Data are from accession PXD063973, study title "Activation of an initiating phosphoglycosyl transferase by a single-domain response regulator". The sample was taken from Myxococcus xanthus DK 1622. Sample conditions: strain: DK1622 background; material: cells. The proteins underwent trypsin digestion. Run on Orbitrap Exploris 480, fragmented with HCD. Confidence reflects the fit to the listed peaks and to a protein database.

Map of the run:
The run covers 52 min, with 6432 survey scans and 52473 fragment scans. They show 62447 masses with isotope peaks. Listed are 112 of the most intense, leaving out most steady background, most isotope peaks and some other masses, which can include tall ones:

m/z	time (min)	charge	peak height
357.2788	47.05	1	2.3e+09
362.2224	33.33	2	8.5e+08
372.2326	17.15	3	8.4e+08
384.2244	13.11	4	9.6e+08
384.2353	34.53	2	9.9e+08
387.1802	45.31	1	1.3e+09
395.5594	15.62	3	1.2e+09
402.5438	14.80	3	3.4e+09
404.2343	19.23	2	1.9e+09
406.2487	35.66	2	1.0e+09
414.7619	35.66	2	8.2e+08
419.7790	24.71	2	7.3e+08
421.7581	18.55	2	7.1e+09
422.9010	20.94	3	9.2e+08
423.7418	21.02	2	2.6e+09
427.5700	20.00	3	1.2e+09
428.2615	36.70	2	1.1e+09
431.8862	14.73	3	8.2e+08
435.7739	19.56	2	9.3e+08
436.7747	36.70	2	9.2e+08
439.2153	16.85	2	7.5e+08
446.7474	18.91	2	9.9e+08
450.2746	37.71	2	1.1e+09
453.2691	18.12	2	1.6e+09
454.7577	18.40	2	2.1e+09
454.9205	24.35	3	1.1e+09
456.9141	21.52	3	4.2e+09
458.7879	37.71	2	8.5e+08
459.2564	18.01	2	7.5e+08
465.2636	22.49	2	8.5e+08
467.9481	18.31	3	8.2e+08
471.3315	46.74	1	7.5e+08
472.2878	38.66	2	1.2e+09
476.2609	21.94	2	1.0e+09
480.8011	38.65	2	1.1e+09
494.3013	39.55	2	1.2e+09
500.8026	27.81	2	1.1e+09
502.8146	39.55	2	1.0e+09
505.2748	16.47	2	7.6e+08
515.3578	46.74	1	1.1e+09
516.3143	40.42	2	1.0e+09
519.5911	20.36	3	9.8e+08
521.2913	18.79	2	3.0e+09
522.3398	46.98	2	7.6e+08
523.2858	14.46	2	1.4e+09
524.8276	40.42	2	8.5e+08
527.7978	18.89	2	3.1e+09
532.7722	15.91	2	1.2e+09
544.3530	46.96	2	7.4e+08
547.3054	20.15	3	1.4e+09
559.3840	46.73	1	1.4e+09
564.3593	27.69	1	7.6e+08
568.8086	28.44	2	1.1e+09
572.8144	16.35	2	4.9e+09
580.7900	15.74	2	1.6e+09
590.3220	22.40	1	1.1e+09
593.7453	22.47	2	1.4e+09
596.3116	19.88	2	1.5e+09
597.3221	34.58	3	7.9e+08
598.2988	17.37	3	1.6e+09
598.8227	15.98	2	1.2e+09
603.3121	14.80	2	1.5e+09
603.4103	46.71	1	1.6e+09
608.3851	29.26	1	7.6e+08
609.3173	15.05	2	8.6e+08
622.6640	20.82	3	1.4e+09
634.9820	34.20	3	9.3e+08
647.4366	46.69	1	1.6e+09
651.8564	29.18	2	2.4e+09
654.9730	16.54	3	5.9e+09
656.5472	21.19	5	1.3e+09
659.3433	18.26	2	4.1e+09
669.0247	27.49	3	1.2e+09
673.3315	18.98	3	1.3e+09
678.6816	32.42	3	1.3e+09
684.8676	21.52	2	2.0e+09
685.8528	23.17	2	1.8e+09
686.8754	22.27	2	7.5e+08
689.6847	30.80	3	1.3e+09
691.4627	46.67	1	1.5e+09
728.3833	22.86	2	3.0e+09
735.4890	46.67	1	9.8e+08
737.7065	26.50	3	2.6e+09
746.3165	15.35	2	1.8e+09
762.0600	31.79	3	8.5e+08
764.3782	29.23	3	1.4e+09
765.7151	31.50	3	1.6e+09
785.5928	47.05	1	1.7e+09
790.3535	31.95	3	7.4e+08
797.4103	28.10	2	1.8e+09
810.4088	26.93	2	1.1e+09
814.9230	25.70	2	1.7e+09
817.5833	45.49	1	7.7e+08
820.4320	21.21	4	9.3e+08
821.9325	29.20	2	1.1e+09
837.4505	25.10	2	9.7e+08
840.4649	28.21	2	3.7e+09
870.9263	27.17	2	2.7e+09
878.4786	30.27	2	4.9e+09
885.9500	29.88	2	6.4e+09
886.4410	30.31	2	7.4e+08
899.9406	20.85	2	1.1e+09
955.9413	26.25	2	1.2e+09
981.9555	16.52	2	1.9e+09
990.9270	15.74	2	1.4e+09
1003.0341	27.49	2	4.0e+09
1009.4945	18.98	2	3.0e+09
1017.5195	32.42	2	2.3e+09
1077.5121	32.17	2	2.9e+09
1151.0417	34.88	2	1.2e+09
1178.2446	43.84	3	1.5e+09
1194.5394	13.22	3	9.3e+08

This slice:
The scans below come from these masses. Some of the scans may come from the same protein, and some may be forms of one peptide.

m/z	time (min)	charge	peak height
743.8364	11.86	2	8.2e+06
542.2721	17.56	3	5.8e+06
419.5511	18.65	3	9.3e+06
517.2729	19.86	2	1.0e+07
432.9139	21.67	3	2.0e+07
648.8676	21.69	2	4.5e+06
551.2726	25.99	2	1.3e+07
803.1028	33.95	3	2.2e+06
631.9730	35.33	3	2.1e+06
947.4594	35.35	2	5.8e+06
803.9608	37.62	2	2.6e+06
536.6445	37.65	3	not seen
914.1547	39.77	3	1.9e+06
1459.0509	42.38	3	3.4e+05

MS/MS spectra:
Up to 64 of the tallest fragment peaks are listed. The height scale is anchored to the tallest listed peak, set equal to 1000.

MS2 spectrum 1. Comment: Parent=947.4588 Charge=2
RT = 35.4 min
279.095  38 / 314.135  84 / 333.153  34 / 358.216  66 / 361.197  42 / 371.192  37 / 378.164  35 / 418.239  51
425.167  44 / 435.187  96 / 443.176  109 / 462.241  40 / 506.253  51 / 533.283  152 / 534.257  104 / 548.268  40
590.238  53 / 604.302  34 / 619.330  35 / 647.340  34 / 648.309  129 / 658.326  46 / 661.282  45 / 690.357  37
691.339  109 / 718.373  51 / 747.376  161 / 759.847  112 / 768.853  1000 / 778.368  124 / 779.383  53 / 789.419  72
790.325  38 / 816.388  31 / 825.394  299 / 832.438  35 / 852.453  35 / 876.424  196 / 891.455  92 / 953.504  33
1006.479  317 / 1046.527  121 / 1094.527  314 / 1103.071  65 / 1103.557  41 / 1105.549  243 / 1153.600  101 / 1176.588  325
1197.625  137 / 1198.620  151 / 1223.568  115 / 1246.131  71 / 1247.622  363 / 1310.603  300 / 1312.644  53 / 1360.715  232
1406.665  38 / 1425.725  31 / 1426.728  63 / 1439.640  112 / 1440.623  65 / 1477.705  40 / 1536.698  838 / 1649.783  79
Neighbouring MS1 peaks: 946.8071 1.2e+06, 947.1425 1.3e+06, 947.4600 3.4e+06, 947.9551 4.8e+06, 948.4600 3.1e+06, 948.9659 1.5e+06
Annotated peaks:
768.853  y13^2
1536.698  y13
1094.527  y9
1310.603  y11
825.394  y14^2
876.424  y7
747.376  y6
533.283  y4
648.309  y5
1223.568  y10
1439.640  y12
759.847  y13-18^2
443.176  internal-PESE
314.135  internal-PES
1649.783  y14
358.216  b3
661.282  internal-PESEFA
361.197  y2
462.241  y3
816.388  y14-18^2
Ranked matches:
1. LMLPESEFAEVDATWR - 0.99
Protein: Tryptophan--tRNA ligase (trpS, Q1D5P9)
Probably co-isolated: GVYDVLAAVDLSSADAATR (2+), giving y4 418.239, b4 435.187, b5 534.257, y6 604.302, b6 647.340, y7 691.339, b7 718.373, y8 778.368, b8 789.419, y9 891.455, y10 1006.479, y11 1105.549, y12 1176.588, y13 1247.622, y14 1360.715

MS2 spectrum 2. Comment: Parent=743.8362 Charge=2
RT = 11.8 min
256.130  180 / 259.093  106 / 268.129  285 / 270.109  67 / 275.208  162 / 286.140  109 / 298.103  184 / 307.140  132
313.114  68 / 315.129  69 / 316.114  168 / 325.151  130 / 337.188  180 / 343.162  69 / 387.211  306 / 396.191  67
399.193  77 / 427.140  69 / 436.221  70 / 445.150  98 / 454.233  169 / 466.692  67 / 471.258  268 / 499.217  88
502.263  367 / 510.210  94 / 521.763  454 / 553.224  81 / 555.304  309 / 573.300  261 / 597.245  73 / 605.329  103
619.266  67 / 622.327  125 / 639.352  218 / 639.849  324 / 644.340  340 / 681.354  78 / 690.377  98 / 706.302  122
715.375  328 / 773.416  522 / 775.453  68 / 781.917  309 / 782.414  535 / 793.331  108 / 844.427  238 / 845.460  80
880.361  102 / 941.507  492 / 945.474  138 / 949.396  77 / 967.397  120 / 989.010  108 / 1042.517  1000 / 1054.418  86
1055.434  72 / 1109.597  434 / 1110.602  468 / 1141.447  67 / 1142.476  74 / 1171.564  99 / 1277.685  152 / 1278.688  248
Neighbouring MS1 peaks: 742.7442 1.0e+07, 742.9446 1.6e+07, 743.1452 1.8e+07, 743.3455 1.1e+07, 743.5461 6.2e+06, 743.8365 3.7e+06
Annotated peaks:
1042.517  y10
521.763  y10^2
502.263  y4
644.340  y6
715.375  y7
573.300  y5
298.103  b3-18
316.114  b3
967.397  b10-18
1171.564  y11
343.162  internal-EAAA
Ranked matches:
1. EGEEPTEAAAPTER - 0.99
Protein: HTH HARE-type domain-containing protein (MXAN_4155, Q1D4U3)

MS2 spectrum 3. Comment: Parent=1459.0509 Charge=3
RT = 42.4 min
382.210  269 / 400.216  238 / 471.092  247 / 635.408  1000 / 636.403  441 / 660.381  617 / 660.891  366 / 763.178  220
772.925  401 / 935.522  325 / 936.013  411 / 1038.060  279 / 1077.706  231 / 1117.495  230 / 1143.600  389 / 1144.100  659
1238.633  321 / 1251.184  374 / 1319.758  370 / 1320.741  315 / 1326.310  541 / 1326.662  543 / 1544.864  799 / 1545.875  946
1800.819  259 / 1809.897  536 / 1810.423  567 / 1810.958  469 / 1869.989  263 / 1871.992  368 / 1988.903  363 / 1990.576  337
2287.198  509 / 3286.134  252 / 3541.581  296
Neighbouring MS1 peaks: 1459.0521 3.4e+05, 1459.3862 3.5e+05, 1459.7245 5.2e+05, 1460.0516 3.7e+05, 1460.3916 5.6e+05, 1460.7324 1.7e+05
Annotated peaks:
635.408  y5
1545.875  y13 iso1
1544.864  y13
1144.100  y20^2 iso1
660.381  y11^2
772.925  y13^2
1143.600  y20^2
1319.758  y11
935.522  y16^2
382.210  b4-18
1869.989  y16
400.216  b4
Ranked matches:
1. LGTQPTC[Carbamidomethyl]PEDMVGSMATVTLPDGFPEVPQPPLYVDPLHLR - 0.60
2. other - 0.40
Protein: Isopenicillin N epimerase (cefD, Q1D0C8), if the peptide is right

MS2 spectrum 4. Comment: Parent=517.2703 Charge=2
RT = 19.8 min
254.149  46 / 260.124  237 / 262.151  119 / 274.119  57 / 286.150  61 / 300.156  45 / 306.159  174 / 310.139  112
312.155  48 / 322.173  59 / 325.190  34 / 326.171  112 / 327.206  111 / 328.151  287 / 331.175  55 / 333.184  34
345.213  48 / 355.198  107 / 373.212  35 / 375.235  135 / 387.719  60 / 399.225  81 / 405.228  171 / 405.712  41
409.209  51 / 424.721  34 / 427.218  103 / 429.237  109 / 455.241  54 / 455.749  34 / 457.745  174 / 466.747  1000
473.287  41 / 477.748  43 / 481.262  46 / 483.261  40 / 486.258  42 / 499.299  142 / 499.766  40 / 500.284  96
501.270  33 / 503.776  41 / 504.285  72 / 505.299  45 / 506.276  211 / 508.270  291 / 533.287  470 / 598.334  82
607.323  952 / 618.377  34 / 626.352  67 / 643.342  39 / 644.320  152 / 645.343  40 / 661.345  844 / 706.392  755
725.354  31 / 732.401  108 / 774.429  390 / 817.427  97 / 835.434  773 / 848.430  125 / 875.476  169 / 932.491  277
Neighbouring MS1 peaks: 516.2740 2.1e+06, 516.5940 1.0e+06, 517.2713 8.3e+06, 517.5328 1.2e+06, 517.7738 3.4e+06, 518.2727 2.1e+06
Annotated peaks:
466.747  y8^2
607.323  y5
835.434  y7
706.392  y6
508.270  p-18^2
328.151  b3
932.491  y8
506.276  y4
457.745  y8-18^2
375.235  y3
262.151  y2
310.139  b3-18
326.171  internal-PEV
427.218  b4
817.427  y7-18
399.225  a4
409.209  b4-18
300.156  a3
Ranked matches:
1. TPEVTMLSR - 0.99
Protein: HTH HARE-type domain-containing protein (MXAN_4155, Q1D4U3)

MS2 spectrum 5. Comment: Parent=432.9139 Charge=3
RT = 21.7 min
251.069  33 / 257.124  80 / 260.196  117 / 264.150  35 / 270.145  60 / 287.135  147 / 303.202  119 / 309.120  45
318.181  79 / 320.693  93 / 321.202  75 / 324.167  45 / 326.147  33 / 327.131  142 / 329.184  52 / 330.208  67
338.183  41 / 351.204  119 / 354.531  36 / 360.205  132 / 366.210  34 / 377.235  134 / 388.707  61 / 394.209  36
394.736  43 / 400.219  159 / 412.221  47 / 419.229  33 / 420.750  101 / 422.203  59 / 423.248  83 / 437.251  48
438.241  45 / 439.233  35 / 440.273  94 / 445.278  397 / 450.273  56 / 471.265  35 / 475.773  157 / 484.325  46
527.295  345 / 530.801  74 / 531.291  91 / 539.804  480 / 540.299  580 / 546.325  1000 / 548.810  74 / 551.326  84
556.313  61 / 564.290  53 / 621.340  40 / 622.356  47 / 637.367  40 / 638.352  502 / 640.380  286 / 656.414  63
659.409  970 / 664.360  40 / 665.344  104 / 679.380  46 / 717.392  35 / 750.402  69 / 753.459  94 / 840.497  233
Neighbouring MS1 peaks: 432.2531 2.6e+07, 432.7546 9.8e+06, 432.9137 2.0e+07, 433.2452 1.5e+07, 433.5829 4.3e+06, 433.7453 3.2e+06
Annotated peaks:
540.299  y10-17^2
539.804  y10-18^2
527.295  y5
640.380  y6
840.497  y8
475.773  y9-18^2
377.235  y7^2
303.202  y3
420.750  y8^2
753.459  y7
320.693  y6^2
548.810  y10^2
329.184  b3
437.251  internal-LSHV
324.167  internal-SHV
338.183  internal-LSH
439.233  b4-18
264.150  y5^2
366.210  y10^3
Ranked matches:
1. SIQQSLLSHVGK - 0.99
Protein: HTH HARE-type domain-containing protein (MXAN_4155, Q1D4U3)
Probably co-isolated: GFLTGQIK (2+), giving y2 260.196, b3 318.181, b4 419.229, y4 445.278, y5 546.325, y6 659.409, b7 717.392

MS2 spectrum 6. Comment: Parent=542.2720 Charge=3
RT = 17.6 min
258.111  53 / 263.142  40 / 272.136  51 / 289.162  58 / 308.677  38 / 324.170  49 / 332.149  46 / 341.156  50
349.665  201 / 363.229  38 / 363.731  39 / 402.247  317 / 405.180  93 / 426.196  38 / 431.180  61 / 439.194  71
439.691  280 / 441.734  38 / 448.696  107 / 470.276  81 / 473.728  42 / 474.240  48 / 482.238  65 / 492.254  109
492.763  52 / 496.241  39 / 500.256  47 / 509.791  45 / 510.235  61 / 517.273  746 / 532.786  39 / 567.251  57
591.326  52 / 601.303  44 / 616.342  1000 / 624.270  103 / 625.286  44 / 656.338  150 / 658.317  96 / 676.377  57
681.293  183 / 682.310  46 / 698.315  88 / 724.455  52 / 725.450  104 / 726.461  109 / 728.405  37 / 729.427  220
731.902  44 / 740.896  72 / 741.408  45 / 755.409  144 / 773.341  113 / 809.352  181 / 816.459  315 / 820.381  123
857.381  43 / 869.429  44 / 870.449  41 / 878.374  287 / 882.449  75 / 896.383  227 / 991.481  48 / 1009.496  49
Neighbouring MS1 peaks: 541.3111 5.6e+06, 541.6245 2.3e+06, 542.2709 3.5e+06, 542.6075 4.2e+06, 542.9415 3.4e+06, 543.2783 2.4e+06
Annotated peaks:
616.342  y5
517.273  y4
402.247  y3
816.459  y7
878.374  b10-18
439.691  b10-18^2
896.383  b10
729.427  y6
681.293  b8
809.352  b9
448.696  b10^2
624.270  b7
405.180  b9^2
439.194  b4
482.238  a5
510.235  b5
289.162  y2
567.251  b6
492.763  y9-17^2
272.136  y2-17
341.156  b8^2
324.170  b3
500.256  y4-17
332.149  b8-18^2
496.241  b11-18^2
308.677  y5^2
Ranked matches:
1. SVHDAGGGQSLVDLNR - 0.99
Protein: Aspartyl/glutamyl-tRNA(Asn/Gln) amidotransferase subunit B (gatB, Q1DCA2)

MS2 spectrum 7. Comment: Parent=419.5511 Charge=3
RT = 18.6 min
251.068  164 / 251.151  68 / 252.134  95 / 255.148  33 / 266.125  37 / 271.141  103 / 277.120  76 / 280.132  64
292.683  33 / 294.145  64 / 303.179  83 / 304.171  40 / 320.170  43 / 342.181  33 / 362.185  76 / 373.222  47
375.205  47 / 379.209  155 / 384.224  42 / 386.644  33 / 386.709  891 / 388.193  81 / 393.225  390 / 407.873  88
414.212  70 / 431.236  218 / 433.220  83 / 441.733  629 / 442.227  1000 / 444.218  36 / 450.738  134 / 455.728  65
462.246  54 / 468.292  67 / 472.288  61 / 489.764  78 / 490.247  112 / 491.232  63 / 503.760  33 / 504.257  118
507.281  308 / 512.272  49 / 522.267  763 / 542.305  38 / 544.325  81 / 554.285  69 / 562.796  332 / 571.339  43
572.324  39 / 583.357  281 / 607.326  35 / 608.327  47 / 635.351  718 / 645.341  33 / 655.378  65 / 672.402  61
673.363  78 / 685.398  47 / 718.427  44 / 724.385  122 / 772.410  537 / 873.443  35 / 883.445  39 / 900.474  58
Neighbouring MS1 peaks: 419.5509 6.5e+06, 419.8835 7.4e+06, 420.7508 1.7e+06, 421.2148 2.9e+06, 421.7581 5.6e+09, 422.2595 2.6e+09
Annotated peaks:
442.227  y7-17^2
386.709  y6^2
522.267  y4
635.351  y5
441.733  y7-18^2
772.410  y6
393.225  y3
562.796  y9-17^2
507.281  y8^2
379.209  internal-IQH
450.738  y7^2
504.257  y4-18
277.120  internal-EF
251.151  internal-HI
900.474  y7
883.445  y7-17
266.125  internal-QH
Ranked matches:
1. DQIQHIEFAR - 0.99
Protein: Tryptophan--tRNA ligase (trpS, Q1D5P9)

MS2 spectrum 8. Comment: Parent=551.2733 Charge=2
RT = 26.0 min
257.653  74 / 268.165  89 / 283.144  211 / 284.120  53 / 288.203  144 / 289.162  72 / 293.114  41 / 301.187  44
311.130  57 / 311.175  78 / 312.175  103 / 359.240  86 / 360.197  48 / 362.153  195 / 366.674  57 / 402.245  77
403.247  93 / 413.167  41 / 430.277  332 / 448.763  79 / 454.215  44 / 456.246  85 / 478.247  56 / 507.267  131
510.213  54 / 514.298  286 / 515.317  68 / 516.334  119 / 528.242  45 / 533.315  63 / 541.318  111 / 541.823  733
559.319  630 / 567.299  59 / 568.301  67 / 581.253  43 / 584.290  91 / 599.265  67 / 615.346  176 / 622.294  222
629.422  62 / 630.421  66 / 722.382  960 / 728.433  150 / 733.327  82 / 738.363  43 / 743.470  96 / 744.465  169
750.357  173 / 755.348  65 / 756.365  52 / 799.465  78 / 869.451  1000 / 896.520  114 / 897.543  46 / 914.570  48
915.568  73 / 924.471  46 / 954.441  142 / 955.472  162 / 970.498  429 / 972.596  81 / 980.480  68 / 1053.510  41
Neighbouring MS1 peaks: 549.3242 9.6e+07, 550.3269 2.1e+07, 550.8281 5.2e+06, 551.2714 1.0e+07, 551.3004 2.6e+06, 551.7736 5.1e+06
Annotated peaks:
869.451  y7
722.382  y6
559.319  y5
970.498  y8
430.277  y4
362.153  b3-18
288.203  y2
359.240  y3
293.114  internal-YE
Ranked matches:
1. MTFYEAALR - 0.99
Protein: HTH HARE-type domain-containing protein (MXAN_4155, Q1D4U3)
Probably co-isolated: ESVDPAVGFQDFQGR (3+), giving y3 360.197, y4 507.267, b6 599.265, y5 622.294, y6 750.357, y8 954.441, y9 1053.510

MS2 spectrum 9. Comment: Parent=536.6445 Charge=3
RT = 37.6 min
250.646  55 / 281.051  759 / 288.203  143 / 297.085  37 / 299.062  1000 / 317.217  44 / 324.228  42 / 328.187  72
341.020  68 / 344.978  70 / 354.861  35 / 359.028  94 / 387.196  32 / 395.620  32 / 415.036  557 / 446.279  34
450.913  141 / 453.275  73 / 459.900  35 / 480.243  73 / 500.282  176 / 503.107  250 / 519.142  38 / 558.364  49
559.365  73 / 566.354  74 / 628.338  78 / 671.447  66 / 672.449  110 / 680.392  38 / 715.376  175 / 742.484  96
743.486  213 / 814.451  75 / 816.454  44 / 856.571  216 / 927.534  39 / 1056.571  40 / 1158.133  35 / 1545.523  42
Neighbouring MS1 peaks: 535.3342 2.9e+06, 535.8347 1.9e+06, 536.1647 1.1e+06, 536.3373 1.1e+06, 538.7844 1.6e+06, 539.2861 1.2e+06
Annotated peaks:
500.282  y4
715.376  y6
288.203  y2
628.338  y5
814.451  y7
250.646  y4^2
1056.571  y9
927.534  y8
680.392  b7
Ranked matches:
1. AGVPLLEIVSQPDLR at M+1 - 0.99
Protein: Aspartyl/glutamyl-tRNA(Asn/Gln) amidotransferase subunit B (gatB, Q1DCA2)

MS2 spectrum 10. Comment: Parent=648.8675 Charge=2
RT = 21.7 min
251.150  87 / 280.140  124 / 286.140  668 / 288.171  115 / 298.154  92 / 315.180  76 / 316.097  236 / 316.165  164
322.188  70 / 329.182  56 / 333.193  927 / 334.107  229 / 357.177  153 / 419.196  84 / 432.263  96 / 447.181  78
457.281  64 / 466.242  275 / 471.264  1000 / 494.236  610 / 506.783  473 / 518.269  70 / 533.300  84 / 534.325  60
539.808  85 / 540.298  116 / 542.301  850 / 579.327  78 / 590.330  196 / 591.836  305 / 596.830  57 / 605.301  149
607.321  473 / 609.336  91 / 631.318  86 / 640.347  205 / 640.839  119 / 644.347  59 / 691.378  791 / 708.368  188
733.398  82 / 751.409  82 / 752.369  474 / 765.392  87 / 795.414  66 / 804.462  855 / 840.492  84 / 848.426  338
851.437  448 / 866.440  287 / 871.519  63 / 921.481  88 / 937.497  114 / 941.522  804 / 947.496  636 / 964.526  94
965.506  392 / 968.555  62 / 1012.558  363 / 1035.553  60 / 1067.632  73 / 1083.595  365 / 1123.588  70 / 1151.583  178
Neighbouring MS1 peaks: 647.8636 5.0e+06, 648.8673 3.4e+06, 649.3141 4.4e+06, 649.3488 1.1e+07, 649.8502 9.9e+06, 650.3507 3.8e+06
Annotated peaks:
640.347  p-17^2
540.298  y10-17^2
539.808  y10-18^2
840.492  y8
968.555  y9
596.830  y11-17^2
329.182  b3
Ranked matches:
1. SIQQSLLSHVGK - 0.50
2. SAAHVIESLGRR at M+1 - 0.10
3. other - 0.40
Another sequence also explains some of the peaks.
Protein: HTH HARE-type domain-containing protein (MXAN_4155, Q1D4U3), if the peptide is right

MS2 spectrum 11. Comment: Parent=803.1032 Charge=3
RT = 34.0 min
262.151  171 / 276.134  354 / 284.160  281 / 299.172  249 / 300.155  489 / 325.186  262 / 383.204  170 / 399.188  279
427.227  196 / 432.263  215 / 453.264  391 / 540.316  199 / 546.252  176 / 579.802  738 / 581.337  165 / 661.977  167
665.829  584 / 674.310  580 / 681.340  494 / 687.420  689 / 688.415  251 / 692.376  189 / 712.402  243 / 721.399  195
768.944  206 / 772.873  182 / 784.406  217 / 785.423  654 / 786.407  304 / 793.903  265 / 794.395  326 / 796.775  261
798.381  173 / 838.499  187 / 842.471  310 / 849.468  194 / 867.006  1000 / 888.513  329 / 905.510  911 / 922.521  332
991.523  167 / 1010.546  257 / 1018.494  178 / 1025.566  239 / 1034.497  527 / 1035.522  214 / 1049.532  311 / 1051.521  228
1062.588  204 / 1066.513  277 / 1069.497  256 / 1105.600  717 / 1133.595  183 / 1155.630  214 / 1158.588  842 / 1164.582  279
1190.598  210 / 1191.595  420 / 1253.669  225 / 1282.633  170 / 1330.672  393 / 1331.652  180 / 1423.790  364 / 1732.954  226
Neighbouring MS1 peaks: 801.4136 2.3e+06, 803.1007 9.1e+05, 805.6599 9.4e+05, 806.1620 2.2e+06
Annotated peaks:
867.006  y16^2
1105.600  y20^2
674.310  b6
300.155  internal-GLE
1423.790  y13
922.521  y17-17^2
888.513  y8
786.407  b15-18^2
284.160  b3
399.188  b4
325.186  internal-QPV
796.775  p-18^3
712.402  y13^2
1025.566  y9
1253.669  y11
768.944  y14^2
546.252  b5
Ranked matches:
1. PVSDFQPVIGLEVHAQLLTQSK at M+1 - 0.90
Protein: Aspartyl/glutamyl-tRNA(Asn/Gln) amidotransferase subunit B (gatB, Q1DCA2)

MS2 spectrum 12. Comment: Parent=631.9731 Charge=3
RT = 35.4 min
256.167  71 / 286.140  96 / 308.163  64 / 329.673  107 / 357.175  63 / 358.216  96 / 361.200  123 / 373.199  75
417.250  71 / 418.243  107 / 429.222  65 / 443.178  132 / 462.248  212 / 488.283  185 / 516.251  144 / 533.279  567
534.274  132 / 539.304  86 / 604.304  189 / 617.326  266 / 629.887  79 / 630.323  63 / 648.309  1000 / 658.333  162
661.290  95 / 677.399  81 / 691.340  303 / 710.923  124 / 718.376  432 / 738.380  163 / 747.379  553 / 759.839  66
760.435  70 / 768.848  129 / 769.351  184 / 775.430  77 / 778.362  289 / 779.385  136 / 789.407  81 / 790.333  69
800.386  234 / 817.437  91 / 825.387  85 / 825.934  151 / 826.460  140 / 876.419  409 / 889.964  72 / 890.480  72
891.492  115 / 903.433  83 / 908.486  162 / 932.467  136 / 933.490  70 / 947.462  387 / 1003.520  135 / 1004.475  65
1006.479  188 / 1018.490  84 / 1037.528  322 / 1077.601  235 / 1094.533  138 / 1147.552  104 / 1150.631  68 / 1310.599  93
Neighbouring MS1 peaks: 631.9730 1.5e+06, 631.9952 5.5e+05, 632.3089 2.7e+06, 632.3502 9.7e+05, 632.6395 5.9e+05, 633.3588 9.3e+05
The same neutral mass as scan 1, at another charge and at about the same time. Shared peaks include scan 1's y4, y5, y6, y7, y9, y11, y13^2 and y14^2.
Annotated peaks:
648.309  y5
533.279  y4
747.379  y6
876.419  y7
947.462  b8
800.386  b7
462.248  y3
769.351  y13^2 iso1
516.251  y4-17
1094.533  y9
443.178  internal-PESE
768.848  y13^2
361.200  y2
1147.552  b10
286.140  internal-VDA
358.216  b3
1310.599  y11
825.387  y14^2
1018.490  b9
759.839  y13-18^2
Ranked matches:
1. LMLPESEFAEVDATWR - 0.99
Protein: Tryptophan--tRNA ligase (trpS, Q1D5P9)
Probably co-isolated: LLAHELTLADVTEALER (3+), giving y4 488.283, y5 617.326, b6 677.399, y6 718.376, y7 817.437, y8 932.467, b10 1077.601

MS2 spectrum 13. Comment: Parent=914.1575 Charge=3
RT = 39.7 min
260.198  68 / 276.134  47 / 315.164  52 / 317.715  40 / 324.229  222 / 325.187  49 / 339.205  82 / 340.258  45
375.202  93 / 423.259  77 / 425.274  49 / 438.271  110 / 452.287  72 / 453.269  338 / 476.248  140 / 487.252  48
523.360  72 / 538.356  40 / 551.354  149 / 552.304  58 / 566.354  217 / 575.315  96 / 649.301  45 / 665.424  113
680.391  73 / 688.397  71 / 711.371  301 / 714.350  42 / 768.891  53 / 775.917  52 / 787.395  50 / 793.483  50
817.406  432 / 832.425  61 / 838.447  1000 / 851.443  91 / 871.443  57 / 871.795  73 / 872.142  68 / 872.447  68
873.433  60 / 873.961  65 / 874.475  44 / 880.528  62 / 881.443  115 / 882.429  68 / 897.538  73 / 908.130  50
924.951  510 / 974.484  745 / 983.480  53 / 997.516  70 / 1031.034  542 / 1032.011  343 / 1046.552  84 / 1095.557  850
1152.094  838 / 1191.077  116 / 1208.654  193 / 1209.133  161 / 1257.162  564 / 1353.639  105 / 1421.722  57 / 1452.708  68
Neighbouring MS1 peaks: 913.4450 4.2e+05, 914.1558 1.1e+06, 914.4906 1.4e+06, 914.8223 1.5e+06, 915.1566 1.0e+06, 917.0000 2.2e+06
Annotated peaks:
838.447  y22^3
1095.557  y19^2
1152.094  y20^2
974.484  y17^2
1257.162  y22^2
1031.034  y18^2
924.951  y16^2
817.406  y14^2
453.269  internal-PLLE
711.371  y12^2
324.229  internal-PLL
566.354  internal-PLLEI
1208.654  y21^2
551.354  b6
881.443  y15^2
665.424  internal-PLLEIV
438.271  b5
851.443  y7
423.259  y3
680.391  b7
523.360  a6
260.198  y2
872.447  y15-18^2
552.304  y4
1421.722  y12
768.891  y13^2
315.164  internal-VSQ
793.483  b8
325.187  b4
Ranked matches:
1. AGVPLLEIVSQPDLRDADEAVEYLK - 0.90
Protein: Aspartyl/glutamyl-tRNA(Asn/Gln) amidotransferase subunit B (gatB, Q1DCA2)

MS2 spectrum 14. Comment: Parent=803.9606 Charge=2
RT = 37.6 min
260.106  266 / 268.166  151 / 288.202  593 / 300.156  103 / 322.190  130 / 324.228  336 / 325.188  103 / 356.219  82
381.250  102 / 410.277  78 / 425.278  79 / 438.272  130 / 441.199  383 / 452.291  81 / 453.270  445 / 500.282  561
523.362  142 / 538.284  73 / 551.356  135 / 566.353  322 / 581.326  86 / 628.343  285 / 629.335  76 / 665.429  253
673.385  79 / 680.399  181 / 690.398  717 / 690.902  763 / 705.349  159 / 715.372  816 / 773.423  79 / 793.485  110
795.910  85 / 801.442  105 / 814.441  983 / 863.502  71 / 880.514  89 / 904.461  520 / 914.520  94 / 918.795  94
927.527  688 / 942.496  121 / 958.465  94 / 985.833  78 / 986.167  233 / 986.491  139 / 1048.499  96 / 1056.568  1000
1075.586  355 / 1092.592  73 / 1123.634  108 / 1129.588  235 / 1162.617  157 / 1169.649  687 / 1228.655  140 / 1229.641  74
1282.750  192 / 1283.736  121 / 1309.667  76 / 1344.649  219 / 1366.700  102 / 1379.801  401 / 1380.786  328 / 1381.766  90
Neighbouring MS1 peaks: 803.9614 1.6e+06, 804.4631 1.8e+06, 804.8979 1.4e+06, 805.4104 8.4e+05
Relative to scan 13, this peptide measures about 1133.54 Da lighter. Recurring here: that scan's b4, b5, b6, b7 and b8. Moved by the same mass, divided by the ion's charge: that scan's y22^2 to 690.398 (y12^2 here).
Annotated peaks:
1056.568  y9
814.441  y7
715.372  y6
690.902  y12^2 iso1
690.398  y12^2
927.527  y8
1169.649  y10
288.202  y2
500.282  y4
453.270  internal-PLLE
1379.801  y12
324.228  internal-PLL
566.353  internal-PLLEI
628.343  y5
665.429  internal-PLLEIV
1282.750  y11
680.399  b7
523.362  a6
551.356  b6
438.272  b5
793.485  b8
325.188  b4
356.219  internal-LLE
410.277  a5
Ranked matches:
1. AGVPLLEIVSQPDLR - 0.99
Protein: Aspartyl/glutamyl-tRNA(Asn/Gln) amidotransferase subunit B (gatB, Q1DCA2)
Probably co-isolated: LEGFSPDIVLTDFR (2+), giving b3 300.156, y2 322.190, y7 863.502, y9 1075.586, y10 1162.617, y12 1366.700

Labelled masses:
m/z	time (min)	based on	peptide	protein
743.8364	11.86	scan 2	EGEEPTEAAAPTER	HTH HARE-type domain-containing protein (Q1D4U3)
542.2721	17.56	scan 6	SVHDAGGGQSLVDLNR	gatB
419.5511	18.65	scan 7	DQIQHIEFAR	trpS
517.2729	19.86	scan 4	TPEVTMLSR	HTH HARE-type domain-containing protein (Q1D4U3)
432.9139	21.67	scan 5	SIQQSLLSHVGK	HTH HARE-type domain-containing protein (Q1D4U3)
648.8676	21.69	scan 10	SIQQSLLSHVGK (uncertain)	HTH HARE-type domain-containing protein (Q1D4U3), if the peptide is right
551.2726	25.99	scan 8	MTFYEAALR	HTH HARE-type domain-containing protein (Q1D4U3)
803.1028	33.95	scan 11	PVSDFQPVIGLEVHAQLLTQSK at M+1	gatB
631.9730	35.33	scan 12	LMLPESEFAEVDATWR	trpS
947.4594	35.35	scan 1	LMLPESEFAEVDATWR	trpS
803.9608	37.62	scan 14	AGVPLLEIVSQPDLR	gatB
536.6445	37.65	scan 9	AGVPLLEIVSQPDLR at M+1	gatB
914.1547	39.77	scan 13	AGVPLLEIVSQPDLRDADEAVEYLK	gatB
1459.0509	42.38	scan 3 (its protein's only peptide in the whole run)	LGTQPTC[Carbamidomethyl]PEDMVGSMATVTLPDGFPEVPQPPLYVDPLHLR (uncertain)	cefD, if the peptide is right (rests on one peptide)

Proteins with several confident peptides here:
- Scans 1, 7 and 12: 2 peptides of Tryptophan--tRNA ligase (trpS, Q1D5P9). These scans cover residues 145-154 and 265-280 of its 347 residues.
- Scans 2, 4, 5 and 8: 4 peptides of HTH HARE-type domain-containing protein (MXAN_4155, Q1D4U3). These scans cover residues 1-9, 27-47 and 445-458 of its 807 residues. Scan 10 may belong here too.
- Scans 6, 9, 11, 13 and 14: 4 peptides of Aspartyl/glutamyl-tRNA(Asn/Gln) amidotransferase subunit B (gatB, Q1DCA2). These scans cover residues 2-23 and 133-173 of its 479 residues.